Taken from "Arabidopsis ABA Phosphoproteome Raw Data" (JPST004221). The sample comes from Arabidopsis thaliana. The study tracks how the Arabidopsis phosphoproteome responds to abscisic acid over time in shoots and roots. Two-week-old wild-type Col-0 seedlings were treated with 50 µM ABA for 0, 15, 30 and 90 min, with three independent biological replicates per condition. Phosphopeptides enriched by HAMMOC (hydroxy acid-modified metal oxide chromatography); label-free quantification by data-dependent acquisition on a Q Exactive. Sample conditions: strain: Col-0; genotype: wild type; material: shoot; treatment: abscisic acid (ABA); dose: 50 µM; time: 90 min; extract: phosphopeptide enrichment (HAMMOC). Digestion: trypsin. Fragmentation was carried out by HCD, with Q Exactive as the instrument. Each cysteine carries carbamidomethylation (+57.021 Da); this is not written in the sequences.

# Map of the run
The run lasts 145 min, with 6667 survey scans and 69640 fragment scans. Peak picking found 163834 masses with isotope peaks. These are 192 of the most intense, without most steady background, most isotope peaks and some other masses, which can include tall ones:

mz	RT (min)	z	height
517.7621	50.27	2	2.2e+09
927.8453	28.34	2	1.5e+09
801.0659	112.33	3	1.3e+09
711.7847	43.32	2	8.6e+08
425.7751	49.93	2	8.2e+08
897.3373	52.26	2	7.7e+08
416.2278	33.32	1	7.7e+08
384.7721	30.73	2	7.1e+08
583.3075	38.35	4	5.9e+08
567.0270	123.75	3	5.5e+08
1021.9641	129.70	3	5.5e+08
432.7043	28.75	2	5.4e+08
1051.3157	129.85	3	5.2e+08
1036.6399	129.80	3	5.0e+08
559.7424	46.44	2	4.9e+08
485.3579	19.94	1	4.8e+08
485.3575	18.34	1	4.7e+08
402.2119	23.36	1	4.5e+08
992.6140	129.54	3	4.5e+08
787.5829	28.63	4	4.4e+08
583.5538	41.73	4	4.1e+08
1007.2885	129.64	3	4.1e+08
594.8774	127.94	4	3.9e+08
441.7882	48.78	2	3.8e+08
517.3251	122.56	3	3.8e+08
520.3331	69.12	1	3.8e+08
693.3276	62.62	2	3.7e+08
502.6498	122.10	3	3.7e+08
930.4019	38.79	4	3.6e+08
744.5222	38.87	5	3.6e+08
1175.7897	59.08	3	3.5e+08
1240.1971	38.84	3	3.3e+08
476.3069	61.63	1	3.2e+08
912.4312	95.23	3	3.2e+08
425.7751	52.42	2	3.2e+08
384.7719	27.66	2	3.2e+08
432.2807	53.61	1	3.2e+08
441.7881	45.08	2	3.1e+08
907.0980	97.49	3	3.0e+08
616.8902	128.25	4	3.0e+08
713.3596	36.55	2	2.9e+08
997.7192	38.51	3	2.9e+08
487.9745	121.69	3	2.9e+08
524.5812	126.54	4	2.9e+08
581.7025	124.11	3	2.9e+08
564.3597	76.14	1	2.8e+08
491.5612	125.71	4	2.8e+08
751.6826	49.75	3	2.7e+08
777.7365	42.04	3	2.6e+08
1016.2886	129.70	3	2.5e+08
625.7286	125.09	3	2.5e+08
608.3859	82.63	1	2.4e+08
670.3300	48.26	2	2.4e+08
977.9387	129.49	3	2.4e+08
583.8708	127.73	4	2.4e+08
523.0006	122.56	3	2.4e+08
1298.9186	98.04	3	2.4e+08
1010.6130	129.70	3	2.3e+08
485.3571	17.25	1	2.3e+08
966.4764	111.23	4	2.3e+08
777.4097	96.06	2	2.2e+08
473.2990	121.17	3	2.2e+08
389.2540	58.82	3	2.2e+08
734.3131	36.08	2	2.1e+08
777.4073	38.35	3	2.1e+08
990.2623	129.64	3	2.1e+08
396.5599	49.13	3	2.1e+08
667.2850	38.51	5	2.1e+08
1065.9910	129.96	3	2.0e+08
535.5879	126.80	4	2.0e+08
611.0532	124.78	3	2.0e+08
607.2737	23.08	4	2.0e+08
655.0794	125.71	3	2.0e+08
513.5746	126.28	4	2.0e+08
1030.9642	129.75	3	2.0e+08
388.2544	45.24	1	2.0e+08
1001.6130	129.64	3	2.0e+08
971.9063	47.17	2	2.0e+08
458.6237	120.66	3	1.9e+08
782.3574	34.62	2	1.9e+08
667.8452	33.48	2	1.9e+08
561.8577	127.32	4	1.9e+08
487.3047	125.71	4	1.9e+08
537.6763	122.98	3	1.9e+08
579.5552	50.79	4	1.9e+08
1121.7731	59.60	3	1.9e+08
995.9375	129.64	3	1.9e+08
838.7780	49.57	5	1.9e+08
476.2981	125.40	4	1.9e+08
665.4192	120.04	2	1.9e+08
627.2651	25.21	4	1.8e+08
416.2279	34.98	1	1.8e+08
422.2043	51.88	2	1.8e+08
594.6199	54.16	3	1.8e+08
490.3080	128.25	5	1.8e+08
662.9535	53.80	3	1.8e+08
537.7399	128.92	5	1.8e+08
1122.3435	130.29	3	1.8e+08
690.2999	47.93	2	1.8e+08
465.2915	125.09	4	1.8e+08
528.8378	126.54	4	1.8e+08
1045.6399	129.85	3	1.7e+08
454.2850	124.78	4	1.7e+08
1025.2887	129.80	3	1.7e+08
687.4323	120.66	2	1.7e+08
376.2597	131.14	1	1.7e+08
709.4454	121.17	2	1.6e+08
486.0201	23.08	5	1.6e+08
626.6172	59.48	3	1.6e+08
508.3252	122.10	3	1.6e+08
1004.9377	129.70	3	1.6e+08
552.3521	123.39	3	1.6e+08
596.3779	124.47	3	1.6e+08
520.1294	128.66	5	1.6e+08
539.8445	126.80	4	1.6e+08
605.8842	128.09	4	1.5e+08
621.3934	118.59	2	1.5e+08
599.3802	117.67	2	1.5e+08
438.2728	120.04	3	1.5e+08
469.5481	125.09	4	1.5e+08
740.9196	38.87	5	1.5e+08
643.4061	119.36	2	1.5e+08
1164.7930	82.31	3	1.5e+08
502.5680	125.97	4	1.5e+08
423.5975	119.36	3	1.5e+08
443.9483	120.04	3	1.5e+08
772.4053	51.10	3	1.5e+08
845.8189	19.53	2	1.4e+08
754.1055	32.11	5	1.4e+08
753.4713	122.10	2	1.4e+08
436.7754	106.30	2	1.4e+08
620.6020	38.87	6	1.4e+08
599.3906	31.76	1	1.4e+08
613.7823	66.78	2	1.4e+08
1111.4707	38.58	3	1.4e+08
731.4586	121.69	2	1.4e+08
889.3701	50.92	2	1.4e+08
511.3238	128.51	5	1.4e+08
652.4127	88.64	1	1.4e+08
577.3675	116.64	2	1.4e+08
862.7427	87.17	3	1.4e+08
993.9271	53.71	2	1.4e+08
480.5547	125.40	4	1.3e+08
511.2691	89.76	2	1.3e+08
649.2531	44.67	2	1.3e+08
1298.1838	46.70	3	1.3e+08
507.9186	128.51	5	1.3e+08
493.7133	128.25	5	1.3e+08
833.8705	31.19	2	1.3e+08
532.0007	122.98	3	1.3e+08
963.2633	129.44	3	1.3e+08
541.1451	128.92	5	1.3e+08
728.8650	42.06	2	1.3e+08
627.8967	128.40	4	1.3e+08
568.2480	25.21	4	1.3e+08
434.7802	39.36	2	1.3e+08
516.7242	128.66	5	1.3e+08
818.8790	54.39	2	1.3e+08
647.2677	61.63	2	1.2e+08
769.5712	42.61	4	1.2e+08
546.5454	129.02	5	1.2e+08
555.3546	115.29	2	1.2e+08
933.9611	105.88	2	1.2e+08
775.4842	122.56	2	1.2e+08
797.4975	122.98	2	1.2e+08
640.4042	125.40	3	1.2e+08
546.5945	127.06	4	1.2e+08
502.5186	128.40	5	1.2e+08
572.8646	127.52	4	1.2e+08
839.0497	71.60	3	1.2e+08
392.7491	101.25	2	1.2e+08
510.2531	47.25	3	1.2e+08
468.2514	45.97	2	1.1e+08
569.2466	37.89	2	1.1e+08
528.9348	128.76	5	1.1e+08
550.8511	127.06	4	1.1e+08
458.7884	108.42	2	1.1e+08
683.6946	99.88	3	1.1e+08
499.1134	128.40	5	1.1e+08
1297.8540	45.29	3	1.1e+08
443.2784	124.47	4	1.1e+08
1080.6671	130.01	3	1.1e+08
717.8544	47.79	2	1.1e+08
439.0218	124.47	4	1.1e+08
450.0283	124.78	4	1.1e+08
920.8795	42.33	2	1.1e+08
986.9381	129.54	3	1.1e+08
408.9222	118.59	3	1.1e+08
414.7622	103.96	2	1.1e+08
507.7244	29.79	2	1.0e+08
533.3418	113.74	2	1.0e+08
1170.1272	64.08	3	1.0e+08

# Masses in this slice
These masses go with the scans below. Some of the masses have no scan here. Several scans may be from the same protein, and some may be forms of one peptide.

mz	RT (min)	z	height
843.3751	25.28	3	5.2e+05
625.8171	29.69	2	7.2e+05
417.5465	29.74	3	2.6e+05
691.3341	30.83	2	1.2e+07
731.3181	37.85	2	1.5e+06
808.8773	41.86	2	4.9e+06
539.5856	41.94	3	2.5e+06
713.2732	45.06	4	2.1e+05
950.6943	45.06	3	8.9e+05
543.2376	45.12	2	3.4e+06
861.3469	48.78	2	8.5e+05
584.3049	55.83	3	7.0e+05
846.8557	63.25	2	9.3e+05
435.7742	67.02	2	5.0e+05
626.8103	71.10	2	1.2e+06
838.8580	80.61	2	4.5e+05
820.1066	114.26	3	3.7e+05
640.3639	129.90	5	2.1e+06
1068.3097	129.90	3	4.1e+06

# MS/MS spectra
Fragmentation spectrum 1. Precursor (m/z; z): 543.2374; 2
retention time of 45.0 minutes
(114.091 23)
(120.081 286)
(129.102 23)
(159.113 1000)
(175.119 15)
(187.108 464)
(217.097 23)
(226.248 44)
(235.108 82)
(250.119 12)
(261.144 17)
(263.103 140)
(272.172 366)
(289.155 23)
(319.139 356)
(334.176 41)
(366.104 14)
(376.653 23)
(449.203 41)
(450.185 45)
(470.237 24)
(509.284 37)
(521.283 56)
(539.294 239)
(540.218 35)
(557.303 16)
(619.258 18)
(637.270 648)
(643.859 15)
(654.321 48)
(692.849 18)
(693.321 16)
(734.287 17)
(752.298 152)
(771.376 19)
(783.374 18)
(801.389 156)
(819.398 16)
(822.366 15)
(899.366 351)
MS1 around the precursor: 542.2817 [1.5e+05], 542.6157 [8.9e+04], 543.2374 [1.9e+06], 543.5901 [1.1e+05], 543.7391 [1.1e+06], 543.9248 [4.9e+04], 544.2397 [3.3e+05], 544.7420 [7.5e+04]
Annotation: {"175.12": "y1", "272.17": "y2", "540.22": "y4", "637.27": "y5", "319.14": "y5++", "752.30": "y6", "376.65": "y6++", "899.37": "y7", "450.19": "y7++", "187.11": "b2", "334.18": "b3", "449.20": "b4", "539.29": "y5-H3PO4", "619.26": "y5-H2O", "654.32": "y6-H3PO4", "734.29": "y6-H2O", "801.39": "y7-H3PO4", "159.11": "a2", "235.11": "internal FD-CO", "263.10": "internal FD", "366.10": "internal PST[Phospho]", "120.08": "F immonium"}
Best hit: SVFDPST[Phospho]PR (0.85); or SVFDPS[Phospho]TPR (0.15)
Localization is not certain.
Protein: Diacylglycerol kinase 5 (DGK5, Q9C5E5)

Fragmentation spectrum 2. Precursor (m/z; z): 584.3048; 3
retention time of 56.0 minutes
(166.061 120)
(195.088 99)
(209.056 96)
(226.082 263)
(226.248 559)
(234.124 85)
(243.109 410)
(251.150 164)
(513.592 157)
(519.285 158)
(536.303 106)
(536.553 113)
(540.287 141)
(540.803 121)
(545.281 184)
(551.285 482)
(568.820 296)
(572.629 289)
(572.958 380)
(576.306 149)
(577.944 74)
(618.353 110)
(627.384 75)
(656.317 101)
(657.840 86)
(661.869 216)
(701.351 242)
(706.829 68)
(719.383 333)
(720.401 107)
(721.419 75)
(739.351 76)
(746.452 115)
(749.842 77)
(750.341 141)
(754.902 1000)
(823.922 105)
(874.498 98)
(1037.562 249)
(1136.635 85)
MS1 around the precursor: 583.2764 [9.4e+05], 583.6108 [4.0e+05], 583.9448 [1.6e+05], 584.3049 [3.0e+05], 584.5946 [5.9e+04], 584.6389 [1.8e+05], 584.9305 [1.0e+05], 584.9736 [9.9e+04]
Annotation: {"874.50": "y7", "1037.56": "y8", "519.29": "y8++", "1136.64": "y9", "568.82": "y9++", "618.35": "y10++", "661.87": "y11++", "719.38": "y12++", "754.90": "y13++", "243.11": "b2", "627.38": "y5-H2O", "226.08": "b2-NH3"}
Best hit: NQADSVVYQTEKQLK (0.99)
Protein: Heat shock 70 kDa protein 6, chloroplastic (HSP70-6, Q9STW6) (or a close relative)

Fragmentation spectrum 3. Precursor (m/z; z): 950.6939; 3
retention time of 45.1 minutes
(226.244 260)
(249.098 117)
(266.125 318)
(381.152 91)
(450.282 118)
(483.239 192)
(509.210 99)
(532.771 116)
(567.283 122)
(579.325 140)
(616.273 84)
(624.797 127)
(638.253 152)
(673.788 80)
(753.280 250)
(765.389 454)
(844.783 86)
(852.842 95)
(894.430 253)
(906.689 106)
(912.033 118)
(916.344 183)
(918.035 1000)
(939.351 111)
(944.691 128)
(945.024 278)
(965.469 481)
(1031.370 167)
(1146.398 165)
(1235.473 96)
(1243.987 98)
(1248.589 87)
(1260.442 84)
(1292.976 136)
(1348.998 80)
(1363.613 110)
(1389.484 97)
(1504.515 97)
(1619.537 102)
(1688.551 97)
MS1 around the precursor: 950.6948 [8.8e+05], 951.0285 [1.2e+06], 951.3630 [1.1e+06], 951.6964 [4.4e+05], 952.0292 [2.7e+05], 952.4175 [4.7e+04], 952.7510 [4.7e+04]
Annotation: {"450.28": "y3", "579.33": "y4", "765.39": "y6", "894.43": "y7", "965.47": "y8", "483.24": "y8++", "532.77": "y9++", "616.27": "y10++", "673.79": "y11++", "852.84": "y14++", "1235.47": "y21++", "1292.98": "y22++", "266.13": "b2", "381.15": "b3", "509.21": "b5", "638.25": "b6", "753.28": "b7", "916.34": "b8", "1031.37": "b9", "1146.40": "b10", "1260.44": "b11", "1389.48": "b12", "1504.52": "b13", "1619.54": "b14", "567.28": "y10-H3PO4++", "1248.59": "y11-H3PO4", "624.80": "y11-H3PO4++", "1363.61": "y12-H3PO4", "1243.99": "y22-H3PO4++", "249.10": "b2-NH3", "1688.55": "b15-H3PO4", "844.78": "b15-H3PO4++", "918.04": "p-H3PO4+++", "944.69": "p-H2O+++", "945.02": "p-NH3+++"}
Best hit: HQDGAEDYDDNEDDS[Phospho]VAEGEEFRK (0.99)
Protein: Diacylglycerol kinase 5 (DGK5, Q9C5E5)

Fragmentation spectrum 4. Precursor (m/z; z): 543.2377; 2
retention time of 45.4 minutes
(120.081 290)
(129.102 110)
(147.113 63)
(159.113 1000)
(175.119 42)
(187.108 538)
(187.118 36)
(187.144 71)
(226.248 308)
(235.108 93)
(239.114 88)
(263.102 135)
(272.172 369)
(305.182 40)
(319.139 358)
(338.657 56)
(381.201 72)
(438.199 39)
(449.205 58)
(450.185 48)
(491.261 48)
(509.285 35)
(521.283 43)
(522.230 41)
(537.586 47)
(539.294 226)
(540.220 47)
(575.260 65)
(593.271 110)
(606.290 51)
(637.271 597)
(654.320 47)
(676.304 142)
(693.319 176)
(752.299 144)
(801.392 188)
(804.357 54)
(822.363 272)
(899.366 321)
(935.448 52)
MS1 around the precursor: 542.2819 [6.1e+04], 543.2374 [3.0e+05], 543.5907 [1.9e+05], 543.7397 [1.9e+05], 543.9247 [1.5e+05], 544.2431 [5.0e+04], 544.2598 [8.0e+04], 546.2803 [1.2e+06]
The same precursor as scan 1 and at about the same time. The peaks in common include scan 1's y1, y2, y4, y5, y5++, y6, y7 and y7++.
Annotation: {"175.12": "y1", "272.17": "y2", "540.22": "y4", "637.27": "y5", "319.14": "y5++", "752.30": "y6", "899.37": "y7", "450.19": "y7++", "187.11": "b2", "449.21": "b4", "539.29": "y5-H3PO4", "654.32": "y6-H3PO4", "801.39": "y7-H3PO4", "159.11": "a2", "235.11": "internal FD-CO", "263.10": "internal FD", "120.08": "F immonium"}
Best hit: SVFDPST[Phospho]PR (0.80); or SVFDPS[Phospho]TPR (0.20)
Localization is not certain.
Protein: Diacylglycerol kinase 5 (DGK5, Q9C5E5)
Probable co-eluting peptide: HTPEGATLESDWSAK (3+), giving y1 147.11, b2 239.11, y3 305.18, y4 491.26, b5 522.23, b6 593.27, y5 606.29, y6 693.32, y7 822.36, y8 935.45

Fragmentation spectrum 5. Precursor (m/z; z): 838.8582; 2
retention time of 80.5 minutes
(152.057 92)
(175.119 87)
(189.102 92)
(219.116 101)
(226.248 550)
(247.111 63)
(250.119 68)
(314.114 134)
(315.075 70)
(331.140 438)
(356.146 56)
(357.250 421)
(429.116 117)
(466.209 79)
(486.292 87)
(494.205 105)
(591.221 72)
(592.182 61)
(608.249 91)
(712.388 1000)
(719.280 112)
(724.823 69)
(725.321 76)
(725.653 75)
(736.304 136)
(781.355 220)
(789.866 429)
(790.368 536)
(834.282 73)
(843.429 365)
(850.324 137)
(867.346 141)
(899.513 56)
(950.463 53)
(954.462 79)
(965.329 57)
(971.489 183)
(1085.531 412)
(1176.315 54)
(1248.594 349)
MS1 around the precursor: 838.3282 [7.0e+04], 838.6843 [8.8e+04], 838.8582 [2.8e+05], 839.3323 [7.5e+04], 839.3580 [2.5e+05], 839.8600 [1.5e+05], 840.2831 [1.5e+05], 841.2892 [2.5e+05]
Annotation: {"357.25": "y3", "486.29": "y4", "712.39": "y6", "843.43": "y7", "971.49": "y8", "1085.53": "y9", "1248.59": "y10", "315.08": "b2", "429.12": "b3", "592.18": "b4", "834.28": "b6", "965.33": "b7", "954.46": "y8-NH3", "331.14": "b3-H3PO4", "494.21": "b4-H3PO4", "608.25": "b5-H3PO4", "736.30": "b6-H3PO4", "867.35": "b7-H3PO4", "789.87": "p-H3PO4++", "356.15": "internal PEE", "790.37": "p-H3PO4++ M+1"}
Best hit: S[Phospho]FNYNQMPEEPIK (0.99)
Protein: SNRNP25 ubiquitin-like domain-containing protein (AXX17_At4g37020, A0A178V373)

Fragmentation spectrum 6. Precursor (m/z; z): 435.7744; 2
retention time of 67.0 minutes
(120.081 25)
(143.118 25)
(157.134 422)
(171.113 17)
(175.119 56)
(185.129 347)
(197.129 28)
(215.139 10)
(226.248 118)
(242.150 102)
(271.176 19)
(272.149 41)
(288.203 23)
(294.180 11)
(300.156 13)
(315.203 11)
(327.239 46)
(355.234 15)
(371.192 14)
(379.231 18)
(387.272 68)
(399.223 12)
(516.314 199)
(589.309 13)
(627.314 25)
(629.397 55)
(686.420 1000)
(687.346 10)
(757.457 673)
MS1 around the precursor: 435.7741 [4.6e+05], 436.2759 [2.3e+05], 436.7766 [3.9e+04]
Annotation: {"175.12": "y1", "288.20": "y2", "387.27": "y3", "516.31": "y4", "629.40": "y5", "315.20": "y5++", "686.42": "y6", "757.46": "y7", "379.23": "y7++", "185.13": "b2", "242.15": "b3", "355.23": "b4", "271.18": "y2-NH3", "157.13": "a2", "327.24": "a4", "143.12": "internal GL-CO", "171.11": "internal GL", "300.16": "internal GLE", "371.19": "internal AGLE", "399.22": "internal GLEV"}
Best hit: IAGLEVLR (0.98)
Protein: Heat shock 70 kDa protein 6, chloroplastic (HSP70-6, Q9STW6) (or a close relative)

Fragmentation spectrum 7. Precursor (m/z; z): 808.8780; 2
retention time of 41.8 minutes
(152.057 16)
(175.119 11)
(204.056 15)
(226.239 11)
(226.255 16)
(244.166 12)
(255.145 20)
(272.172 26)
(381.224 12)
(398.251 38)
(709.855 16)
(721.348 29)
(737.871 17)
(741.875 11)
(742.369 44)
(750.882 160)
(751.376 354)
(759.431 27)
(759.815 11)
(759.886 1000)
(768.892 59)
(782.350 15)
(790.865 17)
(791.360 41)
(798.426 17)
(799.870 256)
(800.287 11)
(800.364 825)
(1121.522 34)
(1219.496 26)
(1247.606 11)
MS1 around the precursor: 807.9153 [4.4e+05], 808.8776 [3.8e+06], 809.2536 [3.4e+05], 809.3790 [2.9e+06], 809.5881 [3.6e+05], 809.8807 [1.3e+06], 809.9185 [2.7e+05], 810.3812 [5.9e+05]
Annotation: {"175.12": "y1", "272.17": "y2", "721.35": "y7", "1219.50": "y11", "398.25": "b3", "255.15": "y2-NH3", "1121.52": "y11-H3PO4", "381.22": "b3-NH3", "791.36": "b6-H2O", "798.43": "b7-H3PO4", "1247.61": "b12-H3PO4", "759.89": "p-H3PO4++", "799.87": "p-H2O++", "800.36": "p-NH3++"}
Best hit: QLRPS[Phospho]FSSSSSTPR (0.50); or QLRPSFS[Phospho]SSSSTPR (0.35)
Localization is not certain.
Protein: CASP-like protein 4A1 (At5g40300, Q9FNE8)

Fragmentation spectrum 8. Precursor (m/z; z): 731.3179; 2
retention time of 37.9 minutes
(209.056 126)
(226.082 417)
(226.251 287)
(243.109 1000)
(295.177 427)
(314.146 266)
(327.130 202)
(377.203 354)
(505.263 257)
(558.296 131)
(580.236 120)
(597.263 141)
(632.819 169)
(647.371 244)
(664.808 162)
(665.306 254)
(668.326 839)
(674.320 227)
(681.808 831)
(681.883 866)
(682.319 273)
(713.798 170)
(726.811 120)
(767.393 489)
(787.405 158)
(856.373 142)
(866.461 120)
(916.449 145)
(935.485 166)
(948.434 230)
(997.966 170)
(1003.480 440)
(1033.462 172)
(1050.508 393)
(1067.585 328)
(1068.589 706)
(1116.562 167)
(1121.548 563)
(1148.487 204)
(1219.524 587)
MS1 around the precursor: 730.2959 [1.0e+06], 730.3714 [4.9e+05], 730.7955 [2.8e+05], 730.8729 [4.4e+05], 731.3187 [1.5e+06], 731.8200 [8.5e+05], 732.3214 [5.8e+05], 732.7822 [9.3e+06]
Annotation: {"377.20": "y3", "505.26": "y4", "668.33": "y5", "767.39": "y6", "866.46": "y7", "1033.46": "y8", "1148.49": "y9", "1219.52": "y10", "243.11": "b2", "314.15": "b3", "935.49": "y8-H3PO4", "1050.51": "y9-H3PO4", "1121.55": "y10-H3PO4", "226.08": "b2-NH3", "597.26": "b6-H3PO4"}
Best hit: NQADS[Phospho]VVYQTEK (0.99)
Protein: Heat shock 70 kDa protein 6, chloroplastic (HSP70-6, Q9STW6) (or a close relative)

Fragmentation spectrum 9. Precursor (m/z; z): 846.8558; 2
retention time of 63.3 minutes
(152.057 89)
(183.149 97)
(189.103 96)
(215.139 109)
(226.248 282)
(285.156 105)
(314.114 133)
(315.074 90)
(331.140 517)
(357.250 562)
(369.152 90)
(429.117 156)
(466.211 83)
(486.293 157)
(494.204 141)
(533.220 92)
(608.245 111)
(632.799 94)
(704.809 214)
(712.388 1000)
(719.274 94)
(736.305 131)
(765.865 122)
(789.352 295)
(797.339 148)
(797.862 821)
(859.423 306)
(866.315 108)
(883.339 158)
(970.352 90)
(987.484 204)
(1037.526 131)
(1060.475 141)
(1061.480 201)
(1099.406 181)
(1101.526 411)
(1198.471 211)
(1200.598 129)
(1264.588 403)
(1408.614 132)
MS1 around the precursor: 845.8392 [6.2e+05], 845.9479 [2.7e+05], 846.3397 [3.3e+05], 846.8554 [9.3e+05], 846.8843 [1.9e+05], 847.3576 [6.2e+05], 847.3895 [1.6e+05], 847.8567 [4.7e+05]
Compared with scan 5, the neutral mass is about 16.00 Da heavier. The peaks in common include that scan's b2, b3, y3, y4 and y6. Shifted by that mass: scan 5's y7 to 859.42, y8 to 987.48, y9 to 1101.53, y10 to 1264.59.
Annotation: {"357.25": "y3", "486.29": "y4", "712.39": "y6", "859.42": "y7", "987.48": "y8", "1101.53": "y9", "1264.59": "y10", "632.80": "y10++", "315.07": "b2", "429.12": "b3", "1037.53": "y9-CH4SO", "1200.60": "y10-CH4SO", "331.14": "b3-H3PO4", "494.20": "b4-H3PO4", "608.25": "b5-H3PO4", "736.31": "b6-H3PO4", "883.34": "b7-H3PO4", "797.86": "p-H3PO4++"}
Best hit: S[Phospho]FNYNQM[Oxidation]PEEPIK (0.99)
Protein: SNRNP25 ubiquitin-like domain-containing protein (AXX17_At4g37020, A0A178V373)

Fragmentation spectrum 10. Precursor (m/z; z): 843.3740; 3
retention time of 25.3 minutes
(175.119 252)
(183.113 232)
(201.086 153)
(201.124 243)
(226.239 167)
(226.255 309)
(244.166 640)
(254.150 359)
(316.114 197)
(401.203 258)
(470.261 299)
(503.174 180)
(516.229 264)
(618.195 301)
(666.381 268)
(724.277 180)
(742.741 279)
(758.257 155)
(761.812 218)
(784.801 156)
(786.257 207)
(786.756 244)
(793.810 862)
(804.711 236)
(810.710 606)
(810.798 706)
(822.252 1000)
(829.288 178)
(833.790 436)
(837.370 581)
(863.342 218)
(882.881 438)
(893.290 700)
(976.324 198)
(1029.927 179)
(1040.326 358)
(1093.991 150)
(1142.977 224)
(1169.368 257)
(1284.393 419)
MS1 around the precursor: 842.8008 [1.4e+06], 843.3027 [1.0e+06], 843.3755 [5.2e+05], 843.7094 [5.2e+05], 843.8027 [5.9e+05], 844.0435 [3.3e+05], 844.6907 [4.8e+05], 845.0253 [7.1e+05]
Annotation: {"244.17": "y2", "470.26": "y4", "666.38": "y6", "1029.93": "b19++", "1142.98": "b21++", "882.88": "b17-H3PO4++", "1093.99": "b21-H3PO4++", "810.71": "p-H3PO4+++", "837.37": "p-H2O+++"}
Best hit: ESSSSSHSQHGEDRVAT[Phospho]PVPEPK (0.15); or ESSS[Phospho]SSHSQHGEDRVATPVPEPK (0.05); or ESS[Phospho]SSSHSQHGEDRVATPVPEPK (0.05); or ESSSS[Phospho]SHSQHGEDRVATPVPEPK (0.05)
Localization is not certain.
Protein: Predicted proline-rich protein (At4g28300, Q9M0H8), if the peptide is right

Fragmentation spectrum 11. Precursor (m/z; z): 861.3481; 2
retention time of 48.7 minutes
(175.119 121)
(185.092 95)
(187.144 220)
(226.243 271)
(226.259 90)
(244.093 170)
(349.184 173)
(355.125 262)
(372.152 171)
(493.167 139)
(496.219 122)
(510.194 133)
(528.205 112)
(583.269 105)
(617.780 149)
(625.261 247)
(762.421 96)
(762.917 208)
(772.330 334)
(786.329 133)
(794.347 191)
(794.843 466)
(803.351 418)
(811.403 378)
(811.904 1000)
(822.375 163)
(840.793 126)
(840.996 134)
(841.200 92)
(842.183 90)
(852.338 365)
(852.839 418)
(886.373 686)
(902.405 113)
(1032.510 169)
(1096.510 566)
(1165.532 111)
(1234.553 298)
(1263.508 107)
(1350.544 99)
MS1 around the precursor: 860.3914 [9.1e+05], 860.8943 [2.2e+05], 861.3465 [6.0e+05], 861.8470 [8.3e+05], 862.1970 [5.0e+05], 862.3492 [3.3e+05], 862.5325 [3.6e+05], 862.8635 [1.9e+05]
Annotation: {"175.12": "y1", "349.18": "y3", "496.22": "y4", "625.26": "y5", "772.33": "y6", "886.37": "y7", "1096.51": "y9", "1263.51": "y10", "1350.54": "y11", "244.09": "b2", "372.15": "b3", "822.38": "y7-CH4SO", "1032.51": "y9-CH4SO", "1165.53": "y10-H3PO4", "583.27": "y10-H3PO4++", "355.13": "b3-NH3", "528.21": "b5-H3PO4", "852.34": "p-H2O++", "852.84": "p-NH3++"}
Best hit: QDQSS[Phospho]PINFEM[Oxidation]SSR (0.99)
Protein: CASP-like protein 4A1 (At5g40300, Q9FNE8)

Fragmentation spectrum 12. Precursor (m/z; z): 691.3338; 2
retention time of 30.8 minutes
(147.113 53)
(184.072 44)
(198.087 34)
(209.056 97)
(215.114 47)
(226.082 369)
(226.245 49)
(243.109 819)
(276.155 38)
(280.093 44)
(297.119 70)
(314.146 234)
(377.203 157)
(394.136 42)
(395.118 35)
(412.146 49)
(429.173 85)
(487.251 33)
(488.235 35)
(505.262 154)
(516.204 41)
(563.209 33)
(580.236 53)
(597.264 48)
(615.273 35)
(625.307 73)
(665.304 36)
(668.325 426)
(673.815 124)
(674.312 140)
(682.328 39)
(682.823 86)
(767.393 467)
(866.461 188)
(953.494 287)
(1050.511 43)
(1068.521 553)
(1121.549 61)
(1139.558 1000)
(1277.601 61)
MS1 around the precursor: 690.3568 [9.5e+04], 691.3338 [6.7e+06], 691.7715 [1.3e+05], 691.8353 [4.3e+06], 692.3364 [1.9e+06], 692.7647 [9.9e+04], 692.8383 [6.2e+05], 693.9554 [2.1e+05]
Compared with scan 8, this peptide measures about 79.97 Da lighter. The peaks in common include that scan's b2, b3, y3, y4, y5, y6 and y7. Shifted by that mass: that scan's y8 to 953.49, y9 to 1068.52, y10 to 1139.56.
Annotation: {"147.11": "y1", "276.16": "y2", "377.20": "y3", "505.26": "y4", "668.33": "y5", "767.39": "y6", "866.46": "y7", "953.49": "y8", "1068.52": "y9", "1139.56": "y10", "243.11": "b2", "314.15": "b3", "429.17": "b4", "516.20": "b5", "615.27": "b6", "487.25": "y4-H2O", "488.24": "y4-NH3", "1050.51": "y9-H2O", "1121.55": "y10-H2O", "625.31": "y11-H2O++", "226.08": "b2-NH3", "297.12": "b3-NH3", "412.15": "b4-NH3", "597.26": "b6-H2O", "215.11": "a2", "682.33": "p-H2O++", "682.82": "p-NH3++"}
Best hit: NQADSVVYQTEK (0.99)
Protein: Heat shock 70 kDa protein 6, chloroplastic (HSP70-6, Q9STW6) (or a close relative)

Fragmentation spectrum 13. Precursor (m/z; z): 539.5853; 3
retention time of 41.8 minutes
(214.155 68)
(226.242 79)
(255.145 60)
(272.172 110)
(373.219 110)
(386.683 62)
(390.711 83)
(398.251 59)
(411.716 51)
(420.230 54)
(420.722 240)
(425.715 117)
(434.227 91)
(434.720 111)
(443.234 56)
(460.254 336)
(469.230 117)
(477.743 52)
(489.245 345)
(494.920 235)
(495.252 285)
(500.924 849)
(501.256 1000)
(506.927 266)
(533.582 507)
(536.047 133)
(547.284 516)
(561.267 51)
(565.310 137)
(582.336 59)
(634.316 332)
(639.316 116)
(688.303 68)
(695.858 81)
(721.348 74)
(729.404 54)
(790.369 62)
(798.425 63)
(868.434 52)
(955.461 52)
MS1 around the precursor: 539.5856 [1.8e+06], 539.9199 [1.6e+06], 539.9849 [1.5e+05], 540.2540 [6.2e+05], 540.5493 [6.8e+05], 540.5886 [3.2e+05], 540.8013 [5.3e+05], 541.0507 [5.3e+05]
Annotation: {"272.17": "y2", "373.22": "y3", "460.25": "y4", "547.28": "y5", "634.32": "y6", "721.35": "y7", "688.30": "y12++", "398.25": "b3", "582.34": "b5", "729.40": "b6", "255.15": "y2-NH3", "790.37": "y8-H3PO4", "561.27": "y11-H3PO4++", "639.32": "y12-H3PO4++", "695.86": "y13-H3PO4++", "565.31": "b5-NH3", "798.43": "b7-H3PO4", "214.16": "a2", "506.93": "p-H3PO4+++", "533.58": "p-H2O+++"}
Best hit: QLRPSFS[Phospho]SSSSTPR (0.90); or QLRPSFSS[Phospho]SSSTPR (0.05)
Localization is not certain.
Protein: CASP-like protein 4A1 (At5g40300, Q9FNE8)

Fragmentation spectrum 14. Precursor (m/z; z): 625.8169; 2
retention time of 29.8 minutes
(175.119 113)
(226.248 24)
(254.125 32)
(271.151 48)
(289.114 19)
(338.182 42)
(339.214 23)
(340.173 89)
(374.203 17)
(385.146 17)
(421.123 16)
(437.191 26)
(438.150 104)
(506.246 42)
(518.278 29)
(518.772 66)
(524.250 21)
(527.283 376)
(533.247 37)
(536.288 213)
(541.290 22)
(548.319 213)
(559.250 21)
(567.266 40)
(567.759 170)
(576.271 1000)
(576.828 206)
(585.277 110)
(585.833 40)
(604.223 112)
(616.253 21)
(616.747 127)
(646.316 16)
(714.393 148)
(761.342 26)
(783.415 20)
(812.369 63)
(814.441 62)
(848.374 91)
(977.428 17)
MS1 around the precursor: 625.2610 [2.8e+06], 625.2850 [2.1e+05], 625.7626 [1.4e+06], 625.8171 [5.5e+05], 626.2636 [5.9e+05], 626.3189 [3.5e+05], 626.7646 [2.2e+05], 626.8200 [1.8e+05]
Annotation: {"175.12": "y1", "814.44": "y7", "576.27": "y9++", "437.19": "b3", "977.43": "y8-H2O", "567.27": "y9-H2O++", "567.76": "y9-NH3++", "339.21": "b3-H3PO4", "576.83": "p-H3PO4++"}
Best hit: VRT[Phospho]PVENSLR (0.90)
Protein: Heat shock 70 kDa protein 6, chloroplastic (HSP70-6, Q9STW6) (or a close relative)

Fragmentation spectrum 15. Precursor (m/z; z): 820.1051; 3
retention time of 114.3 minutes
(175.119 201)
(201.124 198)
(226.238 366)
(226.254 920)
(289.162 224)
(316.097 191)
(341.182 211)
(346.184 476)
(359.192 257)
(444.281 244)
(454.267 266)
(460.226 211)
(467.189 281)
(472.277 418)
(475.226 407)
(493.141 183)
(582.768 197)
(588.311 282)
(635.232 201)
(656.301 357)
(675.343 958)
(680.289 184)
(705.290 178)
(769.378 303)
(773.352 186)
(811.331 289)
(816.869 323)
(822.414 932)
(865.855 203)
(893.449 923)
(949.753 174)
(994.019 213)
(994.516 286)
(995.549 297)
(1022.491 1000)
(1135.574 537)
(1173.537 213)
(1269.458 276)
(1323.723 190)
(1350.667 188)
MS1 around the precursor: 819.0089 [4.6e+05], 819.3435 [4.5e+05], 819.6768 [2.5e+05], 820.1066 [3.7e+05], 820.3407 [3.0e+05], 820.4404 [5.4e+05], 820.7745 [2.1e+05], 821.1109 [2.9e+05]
Annotation: {"175.12": "y1", "289.16": "y2", "346.18": "y3", "475.23": "y4", "588.31": "y5", "675.34": "y6", "822.41": "y7", "893.45": "y8", "1022.49": "y9", "1135.57": "y10", "1350.67": "y12", "994.02": "y19++", "201.12": "b2", "359.19": "b4", "472.28": "b5", "995.55": "b11", "1323.72": "b14", "341.18": "b4-H2O", "454.27": "b5-H2O", "444.28": "a5", "994.52": "y19++ M+1"}
Best hit: LSGTLPANIGALSQLEAFSLEGNR (0.99)
Protein: Leucine-rich repeat (LRR) family protein (At1g33590, A0A1P8AWX3)

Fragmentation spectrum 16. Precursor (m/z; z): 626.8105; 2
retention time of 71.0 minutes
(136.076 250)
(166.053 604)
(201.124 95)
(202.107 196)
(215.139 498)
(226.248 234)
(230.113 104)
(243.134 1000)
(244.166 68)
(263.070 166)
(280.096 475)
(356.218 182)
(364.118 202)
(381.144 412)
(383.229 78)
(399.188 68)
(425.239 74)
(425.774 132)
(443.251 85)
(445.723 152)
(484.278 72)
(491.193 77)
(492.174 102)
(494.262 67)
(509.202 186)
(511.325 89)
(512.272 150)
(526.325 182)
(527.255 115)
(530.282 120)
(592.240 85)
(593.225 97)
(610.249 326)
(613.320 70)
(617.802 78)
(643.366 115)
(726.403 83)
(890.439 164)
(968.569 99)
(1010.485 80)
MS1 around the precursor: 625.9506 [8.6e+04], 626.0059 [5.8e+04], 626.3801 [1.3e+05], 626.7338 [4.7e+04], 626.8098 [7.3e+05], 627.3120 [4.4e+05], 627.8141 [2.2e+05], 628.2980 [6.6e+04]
Annotation: {"166.05": "y1", "280.10": "y2", "381.14": "y3", "509.20": "y4", "610.25": "y5", "1010.49": "y9", "243.13": "b2", "356.22": "b3", "443.25": "b4", "530.28": "b5", "643.37": "b6", "263.07": "y2-NH3", "364.12": "y3-NH3", "491.19": "y4-H2O", "492.17": "y4-NH3", "592.24": "y5-H2O", "593.23": "y5-NH3", "425.24": "b4-H2O", "512.27": "b5-H2O", "726.40": "b7-H2O", "215.14": "a2", "617.80": "p-H2O++", "201.12": "internal LS", "230.11": "internal TQ"}
Best hit: IELSSLTQTNM[Oxidation] (0.99)
Protein: Heat shock 70 kDa protein 6, chloroplastic (HSP70-6, Q9STW6) (or a close relative)

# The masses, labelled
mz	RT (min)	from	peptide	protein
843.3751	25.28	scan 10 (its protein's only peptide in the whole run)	ESSSSSHSQHGEDRVAT[Phospho]PVPEPK (only a guess)	Predicted proline-rich protein (Q9M0H8), if the peptide is right (rests on one peptide)
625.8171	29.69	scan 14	VRT[Phospho]PVENSLR	HSP70-6 (or a close relative)
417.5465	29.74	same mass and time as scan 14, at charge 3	VRT[Phospho]PVENSLR	HSP70-6 (or a close relative)
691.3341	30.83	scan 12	NQADSVVYQTEK	HSP70-6 (or a close relative)
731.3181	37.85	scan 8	NQADS[Phospho]VVYQTEK	HSP70-6 (or a close relative)
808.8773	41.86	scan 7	QLRPS[Phospho]FSSSSSTPR (site uncertain)	At5g40300
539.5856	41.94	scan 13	QLRPSFS[Phospho]SSSSTPR (site uncertain)	At5g40300
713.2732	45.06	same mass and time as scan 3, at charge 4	HQDGAEDYDDNEDDS[Phospho]VAEGEEFRK	DGK5
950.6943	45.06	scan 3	HQDGAEDYDDNEDDS[Phospho]VAEGEEFRK	DGK5
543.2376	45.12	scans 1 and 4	SVFDPST[Phospho]PR (site uncertain)	DGK5
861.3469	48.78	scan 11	QDQSS[Phospho]PINFEM[Oxidation]SSR	At5g40300
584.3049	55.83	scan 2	NQADSVVYQTEKQLK	HSP70-6 (or a close relative)
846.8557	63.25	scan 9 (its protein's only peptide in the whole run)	S[Phospho]FNYNQM[Oxidation]PEEPIK	SNRNP25 ubiquitin-like domain-containing protein (A0A178V373) (rests on one peptide)
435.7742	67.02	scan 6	IAGLEVLR	HSP70-6 (or a close relative)
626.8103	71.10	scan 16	IELSSLTQTNM[Oxidation]	HSP70-6 (or a close relative)
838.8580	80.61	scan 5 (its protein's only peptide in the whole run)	S[Phospho]FNYNQMPEEPIK	SNRNP25 ubiquitin-like domain-containing protein (A0A178V373) (rests on one peptide)
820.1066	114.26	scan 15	LSGTLPANIGALSQLEAFSLEGNR	Leucine-rich repeat (LRR) family protein (A0A1P8AWX3)
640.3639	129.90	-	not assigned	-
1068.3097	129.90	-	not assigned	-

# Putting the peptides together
- Scans 1, 3 and 4: 2 peptides of Diacylglycerol kinase 5 (DGK5, Q9C5E5). These scans cover residues 440-472 of its 509 residues.
- Scans 2, 6, 8, 12, 14 and 16: 5 peptides of Heat shock 70 kDa protein 6, chloroplastic (HSP70-6, Q9STW6). These scans cover residues 236-243, 342-352, 387-396 and 608-622 of its 718 residues. Each could also come from a close relative.
- Scans 7, 11 and 13: 2 peptides of CASP-like protein 4A1 (At5g40300, Q9FNE8). These scans cover residues 21-34 and 98-111 of its 270 residues.